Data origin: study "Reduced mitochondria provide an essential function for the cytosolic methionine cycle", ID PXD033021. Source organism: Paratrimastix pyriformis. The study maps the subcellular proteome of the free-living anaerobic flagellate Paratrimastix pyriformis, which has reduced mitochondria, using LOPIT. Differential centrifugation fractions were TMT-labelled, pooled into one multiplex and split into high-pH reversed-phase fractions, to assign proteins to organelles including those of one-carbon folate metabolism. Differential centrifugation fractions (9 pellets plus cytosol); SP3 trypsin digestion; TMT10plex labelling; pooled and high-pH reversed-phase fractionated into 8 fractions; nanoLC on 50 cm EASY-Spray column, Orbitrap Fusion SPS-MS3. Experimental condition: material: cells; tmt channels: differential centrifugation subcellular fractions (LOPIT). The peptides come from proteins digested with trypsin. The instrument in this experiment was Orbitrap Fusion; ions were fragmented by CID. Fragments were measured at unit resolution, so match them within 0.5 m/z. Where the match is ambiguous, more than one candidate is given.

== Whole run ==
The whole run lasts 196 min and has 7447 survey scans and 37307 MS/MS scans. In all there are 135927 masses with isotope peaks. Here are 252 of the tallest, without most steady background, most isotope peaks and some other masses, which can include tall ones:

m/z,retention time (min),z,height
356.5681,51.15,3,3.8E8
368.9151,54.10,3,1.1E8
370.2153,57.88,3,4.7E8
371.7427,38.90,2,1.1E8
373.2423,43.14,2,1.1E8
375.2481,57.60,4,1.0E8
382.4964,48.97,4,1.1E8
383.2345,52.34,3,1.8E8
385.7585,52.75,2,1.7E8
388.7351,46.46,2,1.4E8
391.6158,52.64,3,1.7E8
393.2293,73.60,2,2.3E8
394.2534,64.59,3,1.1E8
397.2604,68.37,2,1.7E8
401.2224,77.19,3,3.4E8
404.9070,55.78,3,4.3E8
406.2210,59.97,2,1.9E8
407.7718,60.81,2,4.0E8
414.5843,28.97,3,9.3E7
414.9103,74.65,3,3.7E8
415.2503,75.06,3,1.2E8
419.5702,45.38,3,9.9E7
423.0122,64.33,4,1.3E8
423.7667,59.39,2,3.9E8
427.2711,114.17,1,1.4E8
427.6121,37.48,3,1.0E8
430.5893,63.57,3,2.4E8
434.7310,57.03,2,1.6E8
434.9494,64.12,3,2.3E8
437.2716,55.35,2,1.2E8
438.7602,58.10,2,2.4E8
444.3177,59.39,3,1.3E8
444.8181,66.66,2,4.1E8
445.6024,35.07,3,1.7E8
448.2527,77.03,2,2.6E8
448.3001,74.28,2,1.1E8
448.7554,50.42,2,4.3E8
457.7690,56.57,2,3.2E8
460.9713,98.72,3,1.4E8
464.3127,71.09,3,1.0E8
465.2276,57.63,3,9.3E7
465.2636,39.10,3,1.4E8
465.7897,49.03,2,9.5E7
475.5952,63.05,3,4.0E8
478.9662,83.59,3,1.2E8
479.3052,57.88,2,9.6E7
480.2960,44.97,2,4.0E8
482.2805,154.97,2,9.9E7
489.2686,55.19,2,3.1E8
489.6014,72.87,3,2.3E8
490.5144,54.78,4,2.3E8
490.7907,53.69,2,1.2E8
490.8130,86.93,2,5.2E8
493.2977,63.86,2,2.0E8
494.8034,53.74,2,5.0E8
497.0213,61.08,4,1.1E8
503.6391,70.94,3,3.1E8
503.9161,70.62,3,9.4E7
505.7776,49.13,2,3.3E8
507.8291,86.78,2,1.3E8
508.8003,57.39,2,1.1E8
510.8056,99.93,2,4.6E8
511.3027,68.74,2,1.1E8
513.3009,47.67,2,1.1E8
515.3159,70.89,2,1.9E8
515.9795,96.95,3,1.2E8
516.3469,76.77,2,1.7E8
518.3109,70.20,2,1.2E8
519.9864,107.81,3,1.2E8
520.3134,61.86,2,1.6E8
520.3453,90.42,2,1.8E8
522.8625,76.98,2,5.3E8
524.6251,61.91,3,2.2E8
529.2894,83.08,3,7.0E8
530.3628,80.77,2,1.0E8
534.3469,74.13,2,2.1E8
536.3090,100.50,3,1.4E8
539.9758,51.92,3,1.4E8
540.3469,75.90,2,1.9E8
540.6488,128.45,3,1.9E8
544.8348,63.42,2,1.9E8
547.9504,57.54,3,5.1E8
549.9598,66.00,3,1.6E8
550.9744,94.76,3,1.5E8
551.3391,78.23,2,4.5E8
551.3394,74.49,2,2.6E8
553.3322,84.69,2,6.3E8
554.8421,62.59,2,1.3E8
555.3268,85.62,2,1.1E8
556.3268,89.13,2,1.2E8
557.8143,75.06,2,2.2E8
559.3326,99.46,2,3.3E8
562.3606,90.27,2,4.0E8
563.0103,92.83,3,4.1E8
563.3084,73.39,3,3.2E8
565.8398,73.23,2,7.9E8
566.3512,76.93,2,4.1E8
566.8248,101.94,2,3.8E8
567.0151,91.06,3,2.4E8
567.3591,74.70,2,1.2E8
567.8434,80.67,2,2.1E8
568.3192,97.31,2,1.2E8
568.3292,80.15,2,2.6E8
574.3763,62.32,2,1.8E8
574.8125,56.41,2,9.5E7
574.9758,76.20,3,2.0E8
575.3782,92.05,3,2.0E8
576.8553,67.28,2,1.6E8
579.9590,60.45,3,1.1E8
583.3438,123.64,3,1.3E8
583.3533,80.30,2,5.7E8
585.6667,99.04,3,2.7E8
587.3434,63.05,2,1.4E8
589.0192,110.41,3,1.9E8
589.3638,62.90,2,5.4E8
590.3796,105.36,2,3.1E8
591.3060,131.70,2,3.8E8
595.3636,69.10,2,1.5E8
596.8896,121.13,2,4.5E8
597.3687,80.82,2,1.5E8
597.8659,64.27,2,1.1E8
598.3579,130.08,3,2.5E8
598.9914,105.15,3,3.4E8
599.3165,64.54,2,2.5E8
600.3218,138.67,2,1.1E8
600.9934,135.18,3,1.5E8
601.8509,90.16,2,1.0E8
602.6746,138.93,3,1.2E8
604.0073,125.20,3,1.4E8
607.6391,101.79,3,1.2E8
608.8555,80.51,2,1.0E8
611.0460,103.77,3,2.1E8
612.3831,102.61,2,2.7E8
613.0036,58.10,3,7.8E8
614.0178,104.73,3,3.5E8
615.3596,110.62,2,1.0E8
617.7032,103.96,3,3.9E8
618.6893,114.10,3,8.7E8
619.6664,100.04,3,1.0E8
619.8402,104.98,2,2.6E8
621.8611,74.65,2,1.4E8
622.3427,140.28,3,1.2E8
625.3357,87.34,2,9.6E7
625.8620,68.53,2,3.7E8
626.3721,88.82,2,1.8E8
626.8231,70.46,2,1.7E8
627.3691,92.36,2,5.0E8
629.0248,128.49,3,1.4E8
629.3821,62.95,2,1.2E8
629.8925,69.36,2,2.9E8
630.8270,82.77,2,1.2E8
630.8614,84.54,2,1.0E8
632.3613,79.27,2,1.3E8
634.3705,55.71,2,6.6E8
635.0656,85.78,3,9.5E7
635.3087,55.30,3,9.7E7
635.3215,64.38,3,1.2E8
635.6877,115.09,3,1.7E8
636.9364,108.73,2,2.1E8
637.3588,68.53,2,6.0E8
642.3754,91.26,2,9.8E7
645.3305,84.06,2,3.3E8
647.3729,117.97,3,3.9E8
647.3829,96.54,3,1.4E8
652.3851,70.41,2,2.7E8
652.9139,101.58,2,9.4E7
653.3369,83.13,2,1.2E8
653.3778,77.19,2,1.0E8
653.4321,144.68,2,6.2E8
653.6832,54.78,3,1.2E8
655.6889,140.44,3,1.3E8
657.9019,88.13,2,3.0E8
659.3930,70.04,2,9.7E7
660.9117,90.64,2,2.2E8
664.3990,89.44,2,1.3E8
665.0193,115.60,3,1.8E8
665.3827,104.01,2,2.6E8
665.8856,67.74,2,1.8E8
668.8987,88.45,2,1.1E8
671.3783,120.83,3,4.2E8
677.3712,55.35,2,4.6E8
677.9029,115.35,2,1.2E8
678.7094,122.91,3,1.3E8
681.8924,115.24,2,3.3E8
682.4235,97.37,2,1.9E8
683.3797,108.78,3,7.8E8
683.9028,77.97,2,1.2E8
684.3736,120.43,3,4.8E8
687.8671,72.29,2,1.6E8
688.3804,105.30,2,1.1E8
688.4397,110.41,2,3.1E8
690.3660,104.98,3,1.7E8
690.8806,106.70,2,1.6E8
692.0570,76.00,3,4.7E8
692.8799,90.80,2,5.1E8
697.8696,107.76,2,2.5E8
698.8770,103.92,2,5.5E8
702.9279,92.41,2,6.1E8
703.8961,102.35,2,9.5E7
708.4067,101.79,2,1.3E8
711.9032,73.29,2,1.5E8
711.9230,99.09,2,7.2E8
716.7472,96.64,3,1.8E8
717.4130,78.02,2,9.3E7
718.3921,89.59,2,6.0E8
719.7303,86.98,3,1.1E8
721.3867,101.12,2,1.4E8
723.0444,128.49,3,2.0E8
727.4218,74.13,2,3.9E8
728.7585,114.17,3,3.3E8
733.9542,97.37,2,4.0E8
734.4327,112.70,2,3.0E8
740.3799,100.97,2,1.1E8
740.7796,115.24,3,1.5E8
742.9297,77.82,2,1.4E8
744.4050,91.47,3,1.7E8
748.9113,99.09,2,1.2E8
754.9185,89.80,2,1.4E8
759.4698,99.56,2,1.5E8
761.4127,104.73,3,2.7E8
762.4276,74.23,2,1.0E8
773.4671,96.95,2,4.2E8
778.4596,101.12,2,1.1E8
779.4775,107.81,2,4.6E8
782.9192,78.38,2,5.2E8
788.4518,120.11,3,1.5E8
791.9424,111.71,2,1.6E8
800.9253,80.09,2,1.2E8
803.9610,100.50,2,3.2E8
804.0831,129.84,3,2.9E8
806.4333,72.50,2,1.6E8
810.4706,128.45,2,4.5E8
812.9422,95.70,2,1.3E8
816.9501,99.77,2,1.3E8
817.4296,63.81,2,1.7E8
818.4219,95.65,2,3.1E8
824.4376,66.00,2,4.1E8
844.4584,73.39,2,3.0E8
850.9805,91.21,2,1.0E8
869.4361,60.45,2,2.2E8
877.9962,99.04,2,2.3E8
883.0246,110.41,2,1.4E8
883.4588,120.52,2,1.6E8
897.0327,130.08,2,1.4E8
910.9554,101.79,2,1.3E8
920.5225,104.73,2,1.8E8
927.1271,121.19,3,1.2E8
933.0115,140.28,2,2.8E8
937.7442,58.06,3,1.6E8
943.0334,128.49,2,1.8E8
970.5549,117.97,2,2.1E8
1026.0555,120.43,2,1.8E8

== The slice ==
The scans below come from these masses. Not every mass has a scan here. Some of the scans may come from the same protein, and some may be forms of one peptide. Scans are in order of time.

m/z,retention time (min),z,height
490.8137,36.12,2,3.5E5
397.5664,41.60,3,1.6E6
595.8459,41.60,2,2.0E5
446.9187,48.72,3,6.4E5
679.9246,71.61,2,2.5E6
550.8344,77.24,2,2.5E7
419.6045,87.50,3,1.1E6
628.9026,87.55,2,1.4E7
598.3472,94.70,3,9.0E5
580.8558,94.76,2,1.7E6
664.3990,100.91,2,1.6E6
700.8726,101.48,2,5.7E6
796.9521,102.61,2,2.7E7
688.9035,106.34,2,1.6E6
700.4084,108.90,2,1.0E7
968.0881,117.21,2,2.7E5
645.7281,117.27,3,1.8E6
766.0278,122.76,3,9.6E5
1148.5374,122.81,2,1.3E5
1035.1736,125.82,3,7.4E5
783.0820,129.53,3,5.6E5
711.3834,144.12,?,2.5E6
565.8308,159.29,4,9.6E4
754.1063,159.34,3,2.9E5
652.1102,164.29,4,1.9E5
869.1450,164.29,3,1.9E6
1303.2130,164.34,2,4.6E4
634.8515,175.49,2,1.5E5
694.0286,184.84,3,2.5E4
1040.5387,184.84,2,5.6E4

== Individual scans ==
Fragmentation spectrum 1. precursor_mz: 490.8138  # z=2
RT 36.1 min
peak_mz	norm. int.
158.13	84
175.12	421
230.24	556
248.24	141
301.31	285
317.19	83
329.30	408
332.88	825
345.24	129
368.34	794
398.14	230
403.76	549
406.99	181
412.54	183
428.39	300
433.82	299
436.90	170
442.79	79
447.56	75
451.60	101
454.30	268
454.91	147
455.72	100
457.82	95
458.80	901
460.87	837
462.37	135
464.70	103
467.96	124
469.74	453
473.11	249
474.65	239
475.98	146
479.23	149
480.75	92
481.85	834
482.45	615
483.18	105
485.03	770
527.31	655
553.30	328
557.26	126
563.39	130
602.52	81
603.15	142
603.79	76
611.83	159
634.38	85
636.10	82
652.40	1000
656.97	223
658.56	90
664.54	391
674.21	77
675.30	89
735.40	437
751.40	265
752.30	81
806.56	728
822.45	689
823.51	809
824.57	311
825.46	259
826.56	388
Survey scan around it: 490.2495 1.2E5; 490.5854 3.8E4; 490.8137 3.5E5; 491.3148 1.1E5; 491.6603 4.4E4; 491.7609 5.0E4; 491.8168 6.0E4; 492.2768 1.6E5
Peaks accounted for: {"y1+": 175.12, "y3+": 317.19, "y4+": 454.30, "y5+": 553.30, "y6+": 652.40, "b1+": 329.30, "b2+": 428.39, "b3+": 527.31, "b4+": 664.54, "b4++": 332.88, "b5+": 735.40, "b6+": 806.56, "y1-NH3+": 158.13, "a1+": 301.31, "prec-H2O++": 481.85}
Rank 1: [+229.1629]-VVVHAAR
Estimated confidence: 99%
From: Nitroreductase family protein (PAPYR_8698, A0ABQ8UDK8)

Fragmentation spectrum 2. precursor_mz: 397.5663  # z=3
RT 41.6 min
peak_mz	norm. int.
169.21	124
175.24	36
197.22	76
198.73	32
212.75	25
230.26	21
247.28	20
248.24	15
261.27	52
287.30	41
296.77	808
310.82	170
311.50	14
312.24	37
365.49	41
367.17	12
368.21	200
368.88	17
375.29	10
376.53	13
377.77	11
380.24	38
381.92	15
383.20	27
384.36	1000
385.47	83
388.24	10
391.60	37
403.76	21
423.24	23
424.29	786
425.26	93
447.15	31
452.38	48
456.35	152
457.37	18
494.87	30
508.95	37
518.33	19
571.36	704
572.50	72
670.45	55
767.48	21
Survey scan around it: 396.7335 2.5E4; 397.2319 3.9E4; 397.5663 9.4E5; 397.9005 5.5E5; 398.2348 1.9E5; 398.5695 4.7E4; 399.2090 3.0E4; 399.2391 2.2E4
Peaks accounted for: {"y1+": 175.24, "y4+": 456.35, "y5+": 571.36, "y6+": 670.45, "y7+": 767.48, "y7++": 384.36, "b1+": 287.30, "b2+": 424.29, "b2++": 212.75, "b3++": 261.27, "b4++": 310.82, "b5++": 368.21, "b6++": 403.76, "b7++": 452.38, "b8++": 508.95, "b2+ 13C": 425.26, "y4+ 13C": 457.37, "y5+ 13C": 572.50}
Rank 1: [+229.1629]-GHPVDAPIR
Estimated confidence: 99%
From: Uncharacterized protein (PAPYR_3244, A0ABQ8UN42)

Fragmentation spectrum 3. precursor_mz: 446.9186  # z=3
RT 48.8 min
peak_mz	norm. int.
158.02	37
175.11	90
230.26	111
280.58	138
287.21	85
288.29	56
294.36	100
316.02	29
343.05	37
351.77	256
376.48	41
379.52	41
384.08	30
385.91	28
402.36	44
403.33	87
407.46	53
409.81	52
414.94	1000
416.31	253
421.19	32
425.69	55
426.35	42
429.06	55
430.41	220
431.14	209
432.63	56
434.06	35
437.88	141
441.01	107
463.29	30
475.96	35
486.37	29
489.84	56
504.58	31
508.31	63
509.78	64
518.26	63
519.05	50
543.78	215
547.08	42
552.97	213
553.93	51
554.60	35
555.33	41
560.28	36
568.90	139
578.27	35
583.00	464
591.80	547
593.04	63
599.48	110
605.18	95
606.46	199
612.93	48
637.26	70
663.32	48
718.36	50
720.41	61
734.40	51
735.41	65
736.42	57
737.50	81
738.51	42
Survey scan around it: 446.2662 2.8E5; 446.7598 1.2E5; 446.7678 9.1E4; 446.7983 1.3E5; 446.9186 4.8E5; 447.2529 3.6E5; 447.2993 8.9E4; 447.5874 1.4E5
Peaks accounted for: {"y1+": 175.11, "y4+": 508.31, "y5+": 637.26, "b1++": 294.36, "b2++": 351.77, "b3++": 416.31, "b6++": 583.00, "y2-NH3+": 287.21, "prec-H2O+++": 441.01}
Rank 1: [+229.1629]-K[+229.1629]DEFGER
Estimated confidence: 90%
From: tRNAHis guanylyltransferase (PAPYR_2326, A0ABQ8UR26)

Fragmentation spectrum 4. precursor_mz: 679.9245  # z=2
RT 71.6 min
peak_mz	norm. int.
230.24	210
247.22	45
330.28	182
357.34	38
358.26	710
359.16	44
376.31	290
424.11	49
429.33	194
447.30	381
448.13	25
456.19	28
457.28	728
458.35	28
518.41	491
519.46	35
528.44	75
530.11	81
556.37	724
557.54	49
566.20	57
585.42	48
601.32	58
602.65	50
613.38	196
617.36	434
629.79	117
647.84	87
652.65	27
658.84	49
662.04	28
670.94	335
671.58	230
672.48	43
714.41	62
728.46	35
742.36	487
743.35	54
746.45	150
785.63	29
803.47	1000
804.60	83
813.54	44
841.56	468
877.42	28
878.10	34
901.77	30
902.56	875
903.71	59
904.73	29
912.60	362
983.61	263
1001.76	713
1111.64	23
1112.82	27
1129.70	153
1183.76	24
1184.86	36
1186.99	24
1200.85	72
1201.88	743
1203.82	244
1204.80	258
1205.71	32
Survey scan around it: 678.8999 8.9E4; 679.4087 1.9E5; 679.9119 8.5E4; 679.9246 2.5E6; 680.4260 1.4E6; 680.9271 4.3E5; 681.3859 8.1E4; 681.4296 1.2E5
Peaks accounted for: {"y1+": 376.31, "y4+": 617.36, "y5+": 746.45, "y8+": 1001.76, "b1+": 358.26, "b2+": 429.33, "b4+": 613.38, "b5+": 742.36, "b8+": 983.61, "y5-H2O+": 728.46, "a1+": 330.28, "a4+": 585.42, "a5+": 714.41, "prec-H2O++": 670.94, "b1+ 13C": 359.16, "b5+ 13C": 743.35}
Rank 1: [+229.1629]-QALAELAGK[+229.1629]
Estimated confidence: 30%
Could also be: [+229.1629]-QALAELGAK[+229.1629], 5%
These differ by one swap of neighbours.
From: Protein kinase domain-containing protein (PAPYR_10485, A0ABQ8UD08), if the peptide is right

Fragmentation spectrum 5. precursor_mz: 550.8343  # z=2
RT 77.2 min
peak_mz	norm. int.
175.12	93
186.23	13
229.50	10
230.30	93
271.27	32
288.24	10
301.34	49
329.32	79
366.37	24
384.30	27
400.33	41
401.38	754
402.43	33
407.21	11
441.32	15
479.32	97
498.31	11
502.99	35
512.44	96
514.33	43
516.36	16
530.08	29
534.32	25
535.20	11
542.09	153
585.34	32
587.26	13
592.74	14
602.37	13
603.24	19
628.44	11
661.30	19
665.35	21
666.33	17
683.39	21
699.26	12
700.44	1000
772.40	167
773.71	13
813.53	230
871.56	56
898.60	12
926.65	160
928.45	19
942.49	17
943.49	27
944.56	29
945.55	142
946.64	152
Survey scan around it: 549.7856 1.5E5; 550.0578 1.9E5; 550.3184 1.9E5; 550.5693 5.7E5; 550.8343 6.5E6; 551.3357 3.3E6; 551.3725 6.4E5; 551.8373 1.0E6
Peaks accounted for: {"y1+": 175.12, "y2+": 288.24, "y3+": 401.38, "y7+": 772.40, "b1+": 329.32, "b2+": 400.33, "b3+": 514.33, "b4+": 585.34, "b5+": 700.44, "b6+": 813.53, "b7+": 926.65, "y2-NH3+": 271.27, "y3-NH3+": 384.30, "a1+": 301.34, "prec-H2O++": 542.09, "y3+ 13C": 402.43}
Rank 1: [+229.1629]-VANADLLR
Estimated confidence: 98%
From: Eukaryotic translation initiation factor 3 subunit L (PAPYR_6321, A0ABQ8UFM6)

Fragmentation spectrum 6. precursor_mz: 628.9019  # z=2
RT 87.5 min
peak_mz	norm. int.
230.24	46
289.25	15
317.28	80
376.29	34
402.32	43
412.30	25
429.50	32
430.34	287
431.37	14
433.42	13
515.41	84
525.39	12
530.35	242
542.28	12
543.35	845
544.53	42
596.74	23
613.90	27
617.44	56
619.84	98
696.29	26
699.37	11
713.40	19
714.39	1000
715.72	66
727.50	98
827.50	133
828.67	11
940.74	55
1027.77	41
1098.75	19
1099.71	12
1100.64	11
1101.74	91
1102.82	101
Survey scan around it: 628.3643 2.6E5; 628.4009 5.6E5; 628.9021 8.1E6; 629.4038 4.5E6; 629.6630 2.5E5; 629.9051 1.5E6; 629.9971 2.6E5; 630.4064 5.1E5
Peaks accounted for: {"y1+": 376.29, "y2+": 433.42, "y3+": 530.35, "y4+": 617.44, "y5+": 714.39, "y6+": 827.50, "y7+": 940.74, "b1+": 317.28, "b2+": 430.34, "b3+": 543.35, "b5+": 727.50, "b2-H2O+": 412.30, "b3-H2O+": 525.39, "a1+": 289.25, "a2+": 402.32, "a3+": 515.41, "prec-H2O++": 619.84, "b2+ 13C": 431.37, "b3+ 13C": 544.53, "y6+ 13C": 828.67}
Rank 1: [+229.1629]-SLLPSPGK[+229.1629]
Estimated confidence: 99%
From: Eukaryotic translation initiation factor 3 subunit L (PAPYR_6321, A0ABQ8UFM6)

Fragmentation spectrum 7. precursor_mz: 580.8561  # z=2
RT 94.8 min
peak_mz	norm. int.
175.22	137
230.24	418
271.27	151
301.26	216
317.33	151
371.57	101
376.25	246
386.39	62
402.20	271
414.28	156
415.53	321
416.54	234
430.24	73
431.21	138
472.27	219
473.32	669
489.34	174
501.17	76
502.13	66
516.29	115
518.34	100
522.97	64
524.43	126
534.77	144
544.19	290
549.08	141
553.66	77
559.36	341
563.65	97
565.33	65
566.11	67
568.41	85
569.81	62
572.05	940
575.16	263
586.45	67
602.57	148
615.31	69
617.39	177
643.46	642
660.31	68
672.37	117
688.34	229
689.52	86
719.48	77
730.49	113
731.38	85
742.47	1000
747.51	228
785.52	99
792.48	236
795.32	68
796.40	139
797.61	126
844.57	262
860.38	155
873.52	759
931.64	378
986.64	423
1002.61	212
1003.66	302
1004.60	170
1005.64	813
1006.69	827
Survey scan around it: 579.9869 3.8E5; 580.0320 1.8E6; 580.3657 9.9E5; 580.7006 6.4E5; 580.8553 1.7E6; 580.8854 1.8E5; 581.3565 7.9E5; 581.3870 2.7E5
Peaks accounted for: {"y1+": 175.22, "y4+": 518.34, "y5+": 617.39, "y6+": 730.49, "y7+": 844.57, "b1+": 317.33, "b2+": 431.21, "b4+": 643.46, "b5+": 742.47, "b6+": 873.52, "b7+": 986.64, "y3-NH3+": 402.20, "b2-NH3+": 414.28, "a3+": 516.29, "prec-H2O++": 572.05}
Rank 1: [+229.1629]-SNIVVMLR
Estimated confidence: 99%
From: Eukaryotic translation initiation factor 3 subunit L (PAPYR_6321, A0ABQ8UFM6)

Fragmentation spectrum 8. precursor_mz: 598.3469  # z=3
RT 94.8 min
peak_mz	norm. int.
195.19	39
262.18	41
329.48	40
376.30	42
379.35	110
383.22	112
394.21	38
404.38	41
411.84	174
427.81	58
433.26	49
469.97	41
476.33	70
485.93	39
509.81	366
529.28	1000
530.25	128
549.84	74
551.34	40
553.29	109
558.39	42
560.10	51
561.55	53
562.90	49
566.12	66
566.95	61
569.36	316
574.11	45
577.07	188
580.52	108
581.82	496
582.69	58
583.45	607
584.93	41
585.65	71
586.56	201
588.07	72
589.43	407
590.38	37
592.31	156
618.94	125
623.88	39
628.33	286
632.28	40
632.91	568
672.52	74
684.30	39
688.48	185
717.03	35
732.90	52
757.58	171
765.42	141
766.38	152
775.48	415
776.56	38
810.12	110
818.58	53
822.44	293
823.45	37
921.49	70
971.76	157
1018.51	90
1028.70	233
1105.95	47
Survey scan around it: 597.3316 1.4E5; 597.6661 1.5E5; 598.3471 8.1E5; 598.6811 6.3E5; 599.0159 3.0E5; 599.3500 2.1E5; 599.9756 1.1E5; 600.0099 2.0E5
Peaks accounted for: {"y4+": 529.28, "y5+": 628.33, "y6+": 765.42, "y6++": 383.22, "y7+": 822.44, "y7++": 411.84, "y8+": 921.49, "y9+": 1018.51, "y9++": 509.81, "y10++": 553.29, "y13++": 732.90, "b2+": 476.33, "b3+": 589.43, "b4+": 688.48, "b5+": 775.48, "b7+": 971.76, "b8+": 1028.70, "b9++": 583.45, "b10++": 632.91, "b13++": 810.12, "b5-H2O+": 757.58, "b10-H2O++": 623.88, "prec-H2O+++": 592.31, "y4+ 13C": 530.25, "b3+ 13C": 590.38, "b5+ 13C": 776.56, "y7+ 13C": 823.45}
Rank 1: [+229.1629]-VFIVSPVGHVPQER
Estimated confidence: 99%
From: Nitroreductase family protein (PAPYR_8698, A0ABQ8UDK8)

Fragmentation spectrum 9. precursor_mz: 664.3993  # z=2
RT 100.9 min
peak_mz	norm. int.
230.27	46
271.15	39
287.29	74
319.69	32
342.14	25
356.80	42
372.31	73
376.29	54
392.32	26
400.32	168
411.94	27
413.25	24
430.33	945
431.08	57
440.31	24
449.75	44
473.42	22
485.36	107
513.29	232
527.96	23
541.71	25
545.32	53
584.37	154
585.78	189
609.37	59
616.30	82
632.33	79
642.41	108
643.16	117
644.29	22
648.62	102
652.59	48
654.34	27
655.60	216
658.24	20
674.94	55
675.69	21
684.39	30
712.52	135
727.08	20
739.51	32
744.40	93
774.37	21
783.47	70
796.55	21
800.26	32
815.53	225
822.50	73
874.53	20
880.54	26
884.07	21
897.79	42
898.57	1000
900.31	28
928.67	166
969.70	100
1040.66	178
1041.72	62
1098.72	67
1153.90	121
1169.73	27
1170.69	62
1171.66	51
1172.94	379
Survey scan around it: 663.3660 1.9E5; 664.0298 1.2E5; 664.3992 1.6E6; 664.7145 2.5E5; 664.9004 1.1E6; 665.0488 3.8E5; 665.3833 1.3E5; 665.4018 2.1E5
Peaks accounted for: {"y4+": 430.33, "y5+": 545.32, "y6+": 616.30, "y7+": 744.40, "y8+": 815.53, "y9+": 928.67, "b1+": 287.29, "b2+": 400.32, "b3+": 513.29, "b4+": 584.37, "b5+": 712.52, "b6+": 783.47, "b7+": 898.57, "b8+": 969.70, "b9+": 1040.66, "b10+": 1153.90, "y2-NH3+": 271.15, "y4-NH3+": 413.25, "b7-H2O+": 880.54, "a2+": 372.31, "a3+": 485.36, "prec-H2O++": 655.60}
Rank 1: [+229.1629]-GLLAQADAALR
Estimated confidence: 99%
From: Uncharacterized protein (PAPYR_3244, A0ABQ8UN42)

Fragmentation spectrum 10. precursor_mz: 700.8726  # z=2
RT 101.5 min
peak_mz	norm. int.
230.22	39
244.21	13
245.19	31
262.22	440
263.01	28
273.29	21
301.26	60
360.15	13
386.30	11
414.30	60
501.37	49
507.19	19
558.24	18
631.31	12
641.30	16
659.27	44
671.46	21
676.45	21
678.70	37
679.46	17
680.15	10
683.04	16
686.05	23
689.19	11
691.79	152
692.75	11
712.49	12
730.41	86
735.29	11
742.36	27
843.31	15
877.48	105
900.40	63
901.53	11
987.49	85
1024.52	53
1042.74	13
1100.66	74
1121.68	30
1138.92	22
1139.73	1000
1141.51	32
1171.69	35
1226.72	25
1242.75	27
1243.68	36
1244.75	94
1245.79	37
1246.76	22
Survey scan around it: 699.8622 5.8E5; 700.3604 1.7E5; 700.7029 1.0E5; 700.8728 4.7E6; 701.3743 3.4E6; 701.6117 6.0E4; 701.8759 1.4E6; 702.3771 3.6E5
Peaks accounted for: {"y2+": 262.22, "y5+": 671.46, "y6+": 742.36, "y8+": 900.40, "y9+": 987.49, "y10+": 1100.66, "b1+": 301.26, "b2+": 414.30, "b3+": 501.37, "b5+": 659.27, "b6+": 730.41, "b7+": 877.48, "b8+": 1024.52, "b9+": 1139.73, "b10+": 1226.72, "y2-NH3+": 245.19, "b9-H2O+": 1121.68, "a1+": 273.29, "a2+": 386.30, "prec-H2O++": 691.79, "y8+ 13C": 901.53}
Rank 1: [+229.1629]-ALSGTAFFDSR
Estimated confidence: 99%
From: tRNAHis guanylyltransferase (PAPYR_2326, A0ABQ8UR26)

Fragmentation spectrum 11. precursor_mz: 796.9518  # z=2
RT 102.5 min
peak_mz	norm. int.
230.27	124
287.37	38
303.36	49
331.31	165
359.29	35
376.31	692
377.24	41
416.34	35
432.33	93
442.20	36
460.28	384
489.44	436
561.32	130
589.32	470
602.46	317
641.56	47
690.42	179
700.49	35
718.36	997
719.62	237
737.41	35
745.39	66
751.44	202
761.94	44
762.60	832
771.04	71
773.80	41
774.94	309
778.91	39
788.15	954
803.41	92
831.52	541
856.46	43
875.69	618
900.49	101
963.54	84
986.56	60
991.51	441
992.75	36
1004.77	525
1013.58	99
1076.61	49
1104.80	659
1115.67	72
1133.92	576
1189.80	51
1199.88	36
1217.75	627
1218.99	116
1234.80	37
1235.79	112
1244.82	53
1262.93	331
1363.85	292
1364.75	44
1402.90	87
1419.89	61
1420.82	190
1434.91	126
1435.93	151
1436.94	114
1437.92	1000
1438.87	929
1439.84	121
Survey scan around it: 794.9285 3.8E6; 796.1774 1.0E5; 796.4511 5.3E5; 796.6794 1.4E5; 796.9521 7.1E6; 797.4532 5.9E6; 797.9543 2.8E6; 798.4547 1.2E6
Peaks accounted for: {"y1+": 376.31, "y2+": 489.44, "y3+": 602.46, "y4+": 762.60, "y5+": 875.69, "y6+": 1004.77, "y7+": 1133.92, "y8+": 1262.93, "b1+": 331.31, "b2+": 460.28, "b3+": 589.32, "b4+": 718.36, "b5+": 831.52, "b6+": 991.51, "b7+": 1104.80, "b8+": 1217.75, "y1-NH3+": 359.29, "y4-NH3+": 745.39, "y6-H2O+": 986.56, "y7-H2O+": 1115.67, "y8-H2O+": 1244.82, "b2-H2O+": 442.20, "b4-H2O+": 700.49, "b8-H2O+": 1199.88, "a1+": 303.36, "a2+": 432.33, "a3+": 561.32, "a4+": 690.42, "a6+": 963.54, "a7+": 1076.61, "a8+": 1189.80, "prec-H2O++": 788.15, "y1+ 13C": 377.24}
Rank 1: [+229.1629]-TEEEIC[+57.0215]LLK[+229.1629]
Estimated confidence: 99%
From: Eukaryotic translation initiation factor 3 subunit L (PAPYR_6321, A0ABQ8UFM6)

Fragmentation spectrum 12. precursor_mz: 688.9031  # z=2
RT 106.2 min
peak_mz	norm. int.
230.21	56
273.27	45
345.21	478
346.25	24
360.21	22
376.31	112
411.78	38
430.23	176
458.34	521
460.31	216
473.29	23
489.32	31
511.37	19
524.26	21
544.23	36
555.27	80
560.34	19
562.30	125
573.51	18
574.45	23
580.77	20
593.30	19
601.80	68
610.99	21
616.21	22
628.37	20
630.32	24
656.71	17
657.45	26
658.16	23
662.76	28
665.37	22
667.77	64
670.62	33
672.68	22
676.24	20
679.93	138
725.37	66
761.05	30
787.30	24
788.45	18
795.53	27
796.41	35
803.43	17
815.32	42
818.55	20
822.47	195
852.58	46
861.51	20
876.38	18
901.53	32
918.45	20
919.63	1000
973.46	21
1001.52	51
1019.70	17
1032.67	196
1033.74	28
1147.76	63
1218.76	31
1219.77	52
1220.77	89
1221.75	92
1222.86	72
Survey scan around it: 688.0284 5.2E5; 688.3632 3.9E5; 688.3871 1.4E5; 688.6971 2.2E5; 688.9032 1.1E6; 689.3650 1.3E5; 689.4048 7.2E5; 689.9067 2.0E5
Peaks accounted for: {"y1+": 376.31, "y2+": 562.30, "y3+": 725.37, "y4+": 822.47, "y4++": 411.78, "y5+": 919.63, "y5++": 460.31, "y6+": 1032.67, "b1+": 345.21, "b2+": 458.34, "b3+": 555.27, "b5+": 815.32, "b6+": 1001.52, "y5-H2O+": 901.53, "a2+": 430.23, "prec-H2O++": 679.93, "y6+ 13C": 1033.74}
Rank 1: [+229.1629]-DLPPYWK[+229.1629]
Estimated confidence: 99%
From: tRNAHis guanylyltransferase (PAPYR_2326, A0ABQ8UR26)

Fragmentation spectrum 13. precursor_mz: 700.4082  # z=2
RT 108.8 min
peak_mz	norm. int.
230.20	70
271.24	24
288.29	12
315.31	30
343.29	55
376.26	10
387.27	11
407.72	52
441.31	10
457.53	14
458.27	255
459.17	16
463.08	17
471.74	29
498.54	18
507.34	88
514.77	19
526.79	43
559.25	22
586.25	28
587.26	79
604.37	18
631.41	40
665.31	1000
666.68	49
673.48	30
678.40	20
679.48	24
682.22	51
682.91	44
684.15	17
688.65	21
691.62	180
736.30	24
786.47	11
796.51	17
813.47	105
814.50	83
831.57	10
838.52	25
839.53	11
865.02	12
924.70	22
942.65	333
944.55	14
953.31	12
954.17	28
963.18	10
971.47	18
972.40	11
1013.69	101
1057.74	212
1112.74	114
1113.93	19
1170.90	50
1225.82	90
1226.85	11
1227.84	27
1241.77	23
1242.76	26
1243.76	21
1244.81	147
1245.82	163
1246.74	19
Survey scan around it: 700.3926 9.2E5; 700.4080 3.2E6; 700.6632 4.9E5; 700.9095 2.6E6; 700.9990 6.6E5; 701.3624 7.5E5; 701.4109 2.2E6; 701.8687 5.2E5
Peaks accounted for: {"y5+": 586.25, "y7+": 813.47, "y8+": 942.65, "y9+": 1057.74, "b1+": 343.29, "b3+": 587.26, "b7+": 1013.69, "b8+": 1112.74, "b9+": 1225.82, "y2-NH3+": 271.24, "a1+": 315.31, "a3+": 559.25, "a4+": 673.48, "b2+ or y4+": 458.27, "prec-H2O++": 691.62, "b8+ 13C": 1113.93, "b9+ 13C": 1226.85}
Rank 1: [+229.1629]-IDENLQAVLR
Estimated confidence: 99%
From: Eukaryotic translation initiation factor 3 subunit L (PAPYR_6321, A0ABQ8UFM6)

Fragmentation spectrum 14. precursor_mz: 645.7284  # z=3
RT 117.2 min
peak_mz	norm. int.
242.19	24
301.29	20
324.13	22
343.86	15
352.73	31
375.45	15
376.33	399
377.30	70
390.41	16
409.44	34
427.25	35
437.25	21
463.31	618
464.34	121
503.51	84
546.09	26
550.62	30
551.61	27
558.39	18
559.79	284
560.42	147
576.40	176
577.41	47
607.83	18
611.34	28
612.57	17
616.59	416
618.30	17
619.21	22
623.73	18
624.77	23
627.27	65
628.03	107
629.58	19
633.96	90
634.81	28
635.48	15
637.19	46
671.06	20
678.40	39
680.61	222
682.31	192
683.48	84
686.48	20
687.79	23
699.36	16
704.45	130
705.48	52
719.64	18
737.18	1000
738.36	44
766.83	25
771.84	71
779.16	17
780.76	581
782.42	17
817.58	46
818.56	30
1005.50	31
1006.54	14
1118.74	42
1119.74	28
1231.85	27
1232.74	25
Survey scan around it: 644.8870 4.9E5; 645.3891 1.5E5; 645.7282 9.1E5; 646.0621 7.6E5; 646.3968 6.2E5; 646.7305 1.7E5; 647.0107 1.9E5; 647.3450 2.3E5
Peaks accounted for: {"y1+": 376.33, "y2+": 463.31, "y3+": 576.40, "y4+": 704.45, "y4++": 352.73, "y5+": 817.58, "y5++": 409.44, "b4+": 611.34, "b5+": 682.31, "b8+": 1005.50, "b8++": 503.51, "b9+": 1118.74, "b9++": 559.79, "b10+": 1231.85, "b10++": 616.59, "b11++": 680.61, "b12++": 737.18, "b13++": 780.76, "y1+ 13C": 377.30, "y2+ 13C": 464.34, "y3+ 13C": 577.41, "b5+ 13C": 683.48, "y4+ 13C": 705.48, "y5+ 13C": 818.56, "b8+ 13C": 1006.54, "b9+ 13C": 1119.74, "b10+ 13C": 1232.74}
Rank 1: [+229.1629]-APVNAPPEIIQLSK[+229.1629]
Estimated confidence: 99%
From: Uncharacterized protein (PAPYR_2283, A0ABQ8UU39)

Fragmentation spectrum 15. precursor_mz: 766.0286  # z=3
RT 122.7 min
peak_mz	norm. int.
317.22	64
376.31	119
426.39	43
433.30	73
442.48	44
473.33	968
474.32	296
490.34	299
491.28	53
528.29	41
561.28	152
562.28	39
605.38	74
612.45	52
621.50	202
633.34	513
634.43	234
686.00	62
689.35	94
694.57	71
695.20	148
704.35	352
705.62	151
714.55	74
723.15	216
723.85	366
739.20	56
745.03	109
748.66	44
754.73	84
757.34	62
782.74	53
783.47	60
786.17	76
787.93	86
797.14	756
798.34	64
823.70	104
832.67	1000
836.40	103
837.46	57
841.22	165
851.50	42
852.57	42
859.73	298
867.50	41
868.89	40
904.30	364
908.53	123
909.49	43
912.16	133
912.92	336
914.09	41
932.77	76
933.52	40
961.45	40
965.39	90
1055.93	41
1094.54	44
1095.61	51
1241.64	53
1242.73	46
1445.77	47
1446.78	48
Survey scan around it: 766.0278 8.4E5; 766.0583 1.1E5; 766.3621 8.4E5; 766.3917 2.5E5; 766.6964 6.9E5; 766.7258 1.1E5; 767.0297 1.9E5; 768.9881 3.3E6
Peaks accounted for: {"y1+": 376.31, "y2+": 473.33, "y3+": 633.34, "y3++": 317.22, "y4+": 704.35, "y5+": 851.50, "y5++": 426.39, "y6+": 908.53, "y7++": 528.29, "b5+": 689.35, "b6+": 836.40, "b7+": 965.39, "b8+": 1094.54, "b9+": 1241.64, "b9++": 621.50, "b10++": 695.20, "b11++": 723.15, "b12++": 797.14, "b13++": 832.67, "b14++": 912.16, "b9-H2O++": 612.45, "b12-H2O++": 787.93, "y2+ 13C": 474.32, "y3+ 13C": 634.43, "b6+ 13C": 837.46, "y6+ 13C": 909.49, "b9+ 13C": 1242.73}
Rank 1: [+229.1629]-GDESAFEEM[+15.9949]FGFAC[+57.0215]PK[+229.1629]
Estimated confidence: 99%
From: Eukaryotic translation initiation factor 3 subunit L (PAPYR_6321, A0ABQ8UFM6)

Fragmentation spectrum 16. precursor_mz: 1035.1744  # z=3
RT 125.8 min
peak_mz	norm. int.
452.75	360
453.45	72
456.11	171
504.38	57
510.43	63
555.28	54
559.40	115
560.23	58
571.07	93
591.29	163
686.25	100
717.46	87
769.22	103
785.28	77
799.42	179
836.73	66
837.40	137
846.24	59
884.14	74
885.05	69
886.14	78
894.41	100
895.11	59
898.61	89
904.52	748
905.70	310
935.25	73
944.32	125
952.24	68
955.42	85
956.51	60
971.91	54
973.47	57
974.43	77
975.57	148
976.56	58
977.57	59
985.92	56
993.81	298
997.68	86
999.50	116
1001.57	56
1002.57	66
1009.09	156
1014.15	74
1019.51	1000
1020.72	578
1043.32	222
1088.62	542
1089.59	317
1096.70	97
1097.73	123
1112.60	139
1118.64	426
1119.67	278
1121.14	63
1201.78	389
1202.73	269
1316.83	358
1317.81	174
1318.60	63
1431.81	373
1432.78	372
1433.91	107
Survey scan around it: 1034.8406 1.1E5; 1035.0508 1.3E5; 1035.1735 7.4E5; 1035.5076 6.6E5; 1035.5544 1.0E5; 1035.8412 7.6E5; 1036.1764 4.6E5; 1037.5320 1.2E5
Peaks accounted for: {"y2+": 504.38, "y3+": 591.29, "y6+": 904.52, "y6++": 452.75, "y7+": 1019.51, "y7++": 510.43, "y8+": 1118.64, "y13++": 837.40, "y14++": 894.41, "y15++": 952.24, "b4+": 717.46, "b6+": 975.57, "b7+": 1088.62, "b8+": 1201.78, "b9+": 1316.83, "b10+": 1431.81, "b14++": 944.32, "b15++": 993.81, "b16++": 1043.32, "y7-H2O+": 1001.57, "y7-NH3+": 1002.57, "y16-H2O++": 999.50, "y6+ 13C": 905.70, "b6+ 13C": 976.56, "b7+ 13C": 1089.59, "y8+ 13C": 1119.67, "b8+ 13C": 1202.73, "b9+ 13C": 1317.81, "b10+ 13C": 1432.78}
Rank 1: [+42.0106]-MDAK[+229.1629]EEILDDPQDDVVDPSESQK[+229.1629]
Estimated confidence: 99%
From: Eukaryotic translation initiation factor 3 subunit L (PAPYR_6321, A0ABQ8UFM6)

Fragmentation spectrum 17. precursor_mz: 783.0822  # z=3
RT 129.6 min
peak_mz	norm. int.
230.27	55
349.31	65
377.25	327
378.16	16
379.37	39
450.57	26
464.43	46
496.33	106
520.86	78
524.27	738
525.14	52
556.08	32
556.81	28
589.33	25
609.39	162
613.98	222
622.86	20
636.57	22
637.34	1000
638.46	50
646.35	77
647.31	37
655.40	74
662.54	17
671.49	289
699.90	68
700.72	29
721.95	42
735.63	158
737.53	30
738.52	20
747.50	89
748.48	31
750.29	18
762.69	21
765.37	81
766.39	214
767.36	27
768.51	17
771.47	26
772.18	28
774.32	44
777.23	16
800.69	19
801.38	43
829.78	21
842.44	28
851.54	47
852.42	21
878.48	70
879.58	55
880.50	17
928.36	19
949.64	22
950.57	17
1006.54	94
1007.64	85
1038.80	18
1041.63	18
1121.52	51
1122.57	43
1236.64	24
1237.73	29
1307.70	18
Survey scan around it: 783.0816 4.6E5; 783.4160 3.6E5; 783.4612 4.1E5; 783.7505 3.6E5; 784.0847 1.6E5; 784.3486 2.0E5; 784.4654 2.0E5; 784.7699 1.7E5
Peaks accounted for: {"y5+": 589.33, "y6+": 646.35, "y7+": 747.50, "y8+": 878.48, "y9+": 949.64, "y10+": 1006.54, "y11+": 1121.52, "y12+": 1236.64, "y13+": 1307.70, "b4++": 379.37, "b6++": 464.43, "b7++": 520.86, "b9++": 613.98, "b10++": 671.49, "b11++": 699.90, "b12++": 735.63, "b14-H2O++": 842.44, "y6+ 13C": 647.31, "y7+ 13C": 748.48, "y11+ 13C": 1122.57}
Rank 1: [+229.1629]-REIEGLLADDGAMTGPFGLR
Estimated confidence: 99%
From: Nitroreductase family protein (PAPYR_8698, A0ABQ8UDK8)

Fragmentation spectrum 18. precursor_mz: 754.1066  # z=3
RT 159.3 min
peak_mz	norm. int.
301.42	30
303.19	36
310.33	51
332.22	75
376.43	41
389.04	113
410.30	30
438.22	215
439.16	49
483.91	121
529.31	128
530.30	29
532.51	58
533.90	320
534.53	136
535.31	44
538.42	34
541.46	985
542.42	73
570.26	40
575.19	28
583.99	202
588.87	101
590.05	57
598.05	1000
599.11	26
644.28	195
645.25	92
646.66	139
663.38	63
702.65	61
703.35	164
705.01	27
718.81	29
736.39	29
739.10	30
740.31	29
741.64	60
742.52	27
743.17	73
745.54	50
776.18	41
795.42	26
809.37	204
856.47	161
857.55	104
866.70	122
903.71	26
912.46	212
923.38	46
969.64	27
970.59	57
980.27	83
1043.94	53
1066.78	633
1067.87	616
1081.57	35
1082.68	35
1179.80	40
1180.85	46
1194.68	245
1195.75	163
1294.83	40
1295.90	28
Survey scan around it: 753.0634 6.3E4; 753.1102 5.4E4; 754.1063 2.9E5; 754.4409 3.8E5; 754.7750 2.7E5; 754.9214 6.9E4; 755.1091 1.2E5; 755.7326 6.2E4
Peaks accounted for: {"y2+": 303.19, "y4+": 529.31, "y5+": 644.28, "y7+": 856.47, "y8+": 969.64, "y9+": 1066.78, "y9++": 533.90, "y10+": 1179.80, "y11+": 1294.83, "y15++": 912.46, "b2+": 438.22, "b4+": 663.38, "b4++": 332.22, "b5++": 389.04, "b6++": 483.91, "b7+": 1081.57, "b7++": 541.46, "b8+": 1194.68, "b8++": 598.05, "b9++": 646.66, "b10++": 703.35, "b12++": 809.37, "b13++": 866.70, "b8-H2O++": 588.87, "a2+": 410.30, "b2+ 13C": 439.16, "y4+ 13C": 530.30, "y5+ 13C": 645.25, "y7+ 13C": 857.55, "b8+ 13C": 1195.75, "y11+ 13C": 1295.90}
Rank 1: [+229.1629]-AHPQLW[+3.9949]DLPIVLDILQR
Estimated confidence: 90%
From: Eukaryotic translation initiation factor 3 subunit L (PAPYR_6321, A0ABQ8UFM6)

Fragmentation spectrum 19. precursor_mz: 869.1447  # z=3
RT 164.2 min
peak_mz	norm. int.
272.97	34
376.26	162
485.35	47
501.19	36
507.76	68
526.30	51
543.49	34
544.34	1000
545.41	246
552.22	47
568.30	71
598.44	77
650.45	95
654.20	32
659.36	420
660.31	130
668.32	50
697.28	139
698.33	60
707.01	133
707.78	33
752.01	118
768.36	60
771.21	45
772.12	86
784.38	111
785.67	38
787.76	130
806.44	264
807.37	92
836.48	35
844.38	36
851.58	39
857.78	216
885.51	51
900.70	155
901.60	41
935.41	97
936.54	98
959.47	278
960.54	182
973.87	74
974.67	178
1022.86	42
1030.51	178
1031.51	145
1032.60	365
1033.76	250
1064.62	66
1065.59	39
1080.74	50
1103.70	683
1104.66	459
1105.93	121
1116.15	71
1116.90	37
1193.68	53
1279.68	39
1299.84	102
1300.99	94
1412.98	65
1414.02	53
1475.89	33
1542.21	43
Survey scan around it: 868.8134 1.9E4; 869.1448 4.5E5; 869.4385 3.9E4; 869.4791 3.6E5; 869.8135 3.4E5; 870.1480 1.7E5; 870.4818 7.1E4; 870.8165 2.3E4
Peaks accounted for: {"y1+": 376.26, "y3+": 544.34, "y4+": 659.36, "y5+": 806.44, "y6+": 935.41, "y7+": 1064.62, "y8+": 1193.68, "y11++": 752.01, "y12++": 787.76, "b3+": 485.35, "b4+": 598.44, "b6+": 784.38, "b7+": 885.51, "b8+": 1032.60, "b9+": 1103.70, "b11+": 1299.84, "b11++": 650.45, "b12++": 707.01, "b15++": 900.70, "y3-H2O+": 526.30, "y3+ 13C": 545.41, "y4+ 13C": 660.31, "y5+ 13C": 807.37, "b8+ 13C": 1033.76, "y7+ 13C": 1065.59, "b9+ 13C": 1104.66, "b11+ 13C": 1300.99}
Rank 1: [+229.1629]-AALLGETFAPVLEEEFDPAK[+229.1629]
Estimated confidence: 99%
From: tRNAHis guanylyltransferase (PAPYR_2326, A0ABQ8UR26)

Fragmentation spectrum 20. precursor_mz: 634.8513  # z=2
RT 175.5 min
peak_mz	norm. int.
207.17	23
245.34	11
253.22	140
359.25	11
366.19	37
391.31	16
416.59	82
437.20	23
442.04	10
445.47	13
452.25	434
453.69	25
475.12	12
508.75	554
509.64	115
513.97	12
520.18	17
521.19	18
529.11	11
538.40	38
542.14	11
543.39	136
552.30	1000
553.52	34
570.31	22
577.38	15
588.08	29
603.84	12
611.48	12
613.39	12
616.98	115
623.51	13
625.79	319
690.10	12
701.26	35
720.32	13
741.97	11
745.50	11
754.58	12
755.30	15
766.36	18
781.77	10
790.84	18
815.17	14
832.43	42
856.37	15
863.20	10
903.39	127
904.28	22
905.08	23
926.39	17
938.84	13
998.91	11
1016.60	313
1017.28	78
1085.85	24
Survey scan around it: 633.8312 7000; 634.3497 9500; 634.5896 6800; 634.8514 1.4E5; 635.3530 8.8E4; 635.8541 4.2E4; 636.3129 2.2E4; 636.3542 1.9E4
Peaks accounted for: no ion series assigned
Rank 1: no peptide assigned

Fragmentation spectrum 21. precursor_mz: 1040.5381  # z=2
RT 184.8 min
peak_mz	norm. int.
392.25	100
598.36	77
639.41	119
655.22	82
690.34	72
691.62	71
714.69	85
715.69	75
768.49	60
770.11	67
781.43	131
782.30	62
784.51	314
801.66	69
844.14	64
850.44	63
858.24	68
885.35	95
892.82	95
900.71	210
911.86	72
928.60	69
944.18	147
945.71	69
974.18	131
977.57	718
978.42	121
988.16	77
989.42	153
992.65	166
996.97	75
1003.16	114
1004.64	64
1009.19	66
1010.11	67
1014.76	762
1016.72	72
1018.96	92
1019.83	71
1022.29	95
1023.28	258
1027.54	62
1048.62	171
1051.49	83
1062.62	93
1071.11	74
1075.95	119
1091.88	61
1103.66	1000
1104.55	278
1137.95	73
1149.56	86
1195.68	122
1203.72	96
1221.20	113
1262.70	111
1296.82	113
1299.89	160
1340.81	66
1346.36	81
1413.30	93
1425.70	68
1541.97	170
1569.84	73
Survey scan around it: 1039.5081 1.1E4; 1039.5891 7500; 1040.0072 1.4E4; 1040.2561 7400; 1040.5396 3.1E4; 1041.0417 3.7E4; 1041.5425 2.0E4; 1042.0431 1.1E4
Compared with scan 19, the neutral mass is about 525.35 Da lighter. Shared peaks include scan 19's b6+, b9+ and b11+.
Peaks accounted for: {"y6+": 781.43, "y8+": 977.57, "y9+": 1048.62, "y10+": 1195.68, "y11+": 1296.82, "y12+": 1425.70, "b6+": 784.51, "b9+": 1103.66, "b11+": 1299.89, "b13+": 1541.97, "y3-H2O+": 392.25, "b8-H2O+": 1014.76, "a8+": 1004.64, "y6+ 13C": 782.30, "y8+ 13C": 978.42, "b9+ 13C": 1104.55}
Rank 1: [+229.1629]-AALLGETFAPVLEEEFD
Estimated confidence: 99%
From: tRNAHis guanylyltransferase (PAPYR_2326, A0ABQ8UR26)

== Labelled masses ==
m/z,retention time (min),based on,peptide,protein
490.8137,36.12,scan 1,[+229.1629]-VVVHAAR,Nitroreductase family protein (A0ABQ8UDK8)
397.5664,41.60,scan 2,[+229.1629]-GHPVDAPIR,Uncharacterized protein (A0ABQ8UN42)
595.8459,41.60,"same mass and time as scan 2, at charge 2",[+229.1629]-GHPVDAPIR,Uncharacterized protein (A0ABQ8UN42)
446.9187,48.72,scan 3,[+229.1629]-K[+229.1629]DEFGER,tRNAHis guanylyltransferase (A0ABQ8UR26)
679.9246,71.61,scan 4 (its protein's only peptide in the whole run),[+229.1629]-QALAELAGK[+229.1629] (only a guess),"Protein kinase domain-containing protein (A0ABQ8UD08), if the peptide is right (rests on one peptide)"
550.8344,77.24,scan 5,[+229.1629]-VANADLLR,Eukaryotic translation initiation factor 3 subunit L (A0ABQ8UFM6)
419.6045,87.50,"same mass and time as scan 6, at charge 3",[+229.1629]-SLLPSPGK[+229.1629],Eukaryotic translation initiation factor 3 subunit L (A0ABQ8UFM6)
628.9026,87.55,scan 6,[+229.1629]-SLLPSPGK[+229.1629],Eukaryotic translation initiation factor 3 subunit L (A0ABQ8UFM6)
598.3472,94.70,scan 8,[+229.1629]-VFIVSPVGHVPQER,Nitroreductase family protein (A0ABQ8UDK8)
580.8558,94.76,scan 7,[+229.1629]-SNIVVMLR,Eukaryotic translation initiation factor 3 subunit L (A0ABQ8UFM6)
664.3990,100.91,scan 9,[+229.1629]-GLLAQADAALR,Uncharacterized protein (A0ABQ8UN42)
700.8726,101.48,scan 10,[+229.1629]-ALSGTAFFDSR,tRNAHis guanylyltransferase (A0ABQ8UR26)
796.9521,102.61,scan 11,[+229.1629]-TEEEIC[+57.0215]LLK[+229.1629],Eukaryotic translation initiation factor 3 subunit L (A0ABQ8UFM6)
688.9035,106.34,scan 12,[+229.1629]-DLPPYWK[+229.1629],tRNAHis guanylyltransferase (A0ABQ8UR26)
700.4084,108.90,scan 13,[+229.1629]-IDENLQAVLR,Eukaryotic translation initiation factor 3 subunit L (A0ABQ8UFM6)
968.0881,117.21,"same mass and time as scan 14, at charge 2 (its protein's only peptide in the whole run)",[+229.1629]-APVNAPPEIIQLSK[+229.1629],Uncharacterized protein (A0ABQ8UU39) (rests on one peptide)
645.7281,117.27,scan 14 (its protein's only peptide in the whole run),[+229.1629]-APVNAPPEIIQLSK[+229.1629],Uncharacterized protein (A0ABQ8UU39) (rests on one peptide)
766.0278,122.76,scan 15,[+229.1629]-GDESAFEEM[+15.9949]FGFAC[+57.0215]PK[+229.1629],Eukaryotic translation initiation factor 3 subunit L (A0ABQ8UFM6)
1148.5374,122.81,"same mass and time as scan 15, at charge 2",[+229.1629]-GDESAFEEM[+15.9949]FGFAC[+57.0215]PK[+229.1629],Eukaryotic translation initiation factor 3 subunit L (A0ABQ8UFM6)
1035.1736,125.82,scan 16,[+42.0106]-MDAK[+229.1629]EEILDDPQDDVVDPSESQK[+229.1629],Eukaryotic translation initiation factor 3 subunit L (A0ABQ8UFM6)
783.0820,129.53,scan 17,[+229.1629]-REIEGLLADDGAMTGPFGLR,Nitroreductase family protein (A0ABQ8UDK8)
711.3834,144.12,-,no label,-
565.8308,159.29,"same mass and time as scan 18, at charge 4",[+229.1629]-AHPQLW[+3.9949]DLPIVLDILQR,Eukaryotic translation initiation factor 3 subunit L (A0ABQ8UFM6)
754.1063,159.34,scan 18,[+229.1629]-AHPQLW[+3.9949]DLPIVLDILQR,Eukaryotic translation initiation factor 3 subunit L (A0ABQ8UFM6)
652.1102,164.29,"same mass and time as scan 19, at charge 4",[+229.1629]-AALLGETFAPVLEEEFDPAK[+229.1629],tRNAHis guanylyltransferase (A0ABQ8UR26)
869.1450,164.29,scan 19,[+229.1629]-AALLGETFAPVLEEEFDPAK[+229.1629],tRNAHis guanylyltransferase (A0ABQ8UR26)
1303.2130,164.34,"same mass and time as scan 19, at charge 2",[+229.1629]-AALLGETFAPVLEEEFDPAK[+229.1629],tRNAHis guanylyltransferase (A0ABQ8UR26)
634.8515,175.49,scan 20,no label,-
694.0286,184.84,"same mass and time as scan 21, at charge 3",[+229.1629]-AALLGETFAPVLEEEFD,tRNAHis guanylyltransferase (A0ABQ8UR26)
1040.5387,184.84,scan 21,[+229.1629]-AALLGETFAPVLEEEFD,tRNAHis guanylyltransferase (A0ABQ8UR26)

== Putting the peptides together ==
- Scans 1, 8 and 17: 3 peptides of Nitroreductase family protein (PAPYR_8698, A0ABQ8UDK8). These scans cover residues 118-137, 195-208 and 274-280 of its 352 residues.
- Scans 2 and 9: 2 peptides of Uncharacterized protein (PAPYR_3244, A0ABQ8UN42). These scans cover residues 249-257 and 854-864 of its 1155 residues.
- Scans 3, 10, 12, 19 and 21: 5 peptides of tRNAHis guanylyltransferase (PAPYR_2326, A0ABQ8UR26). These scans cover residues 6-12, 165-175, 236-242 and 322-341 of its 362 residues.
- Scans 5, 6, 7, 11, 13, 15, 16 and 18: 8 peptides of Eukaryotic translation initiation factor 3 subunit L (PAPYR_6321, A0ABQ8UFM6). These scans cover residues 1-23, 157-182, 187-194, 200-215, 326-335 and 348-363 of its 535 residues.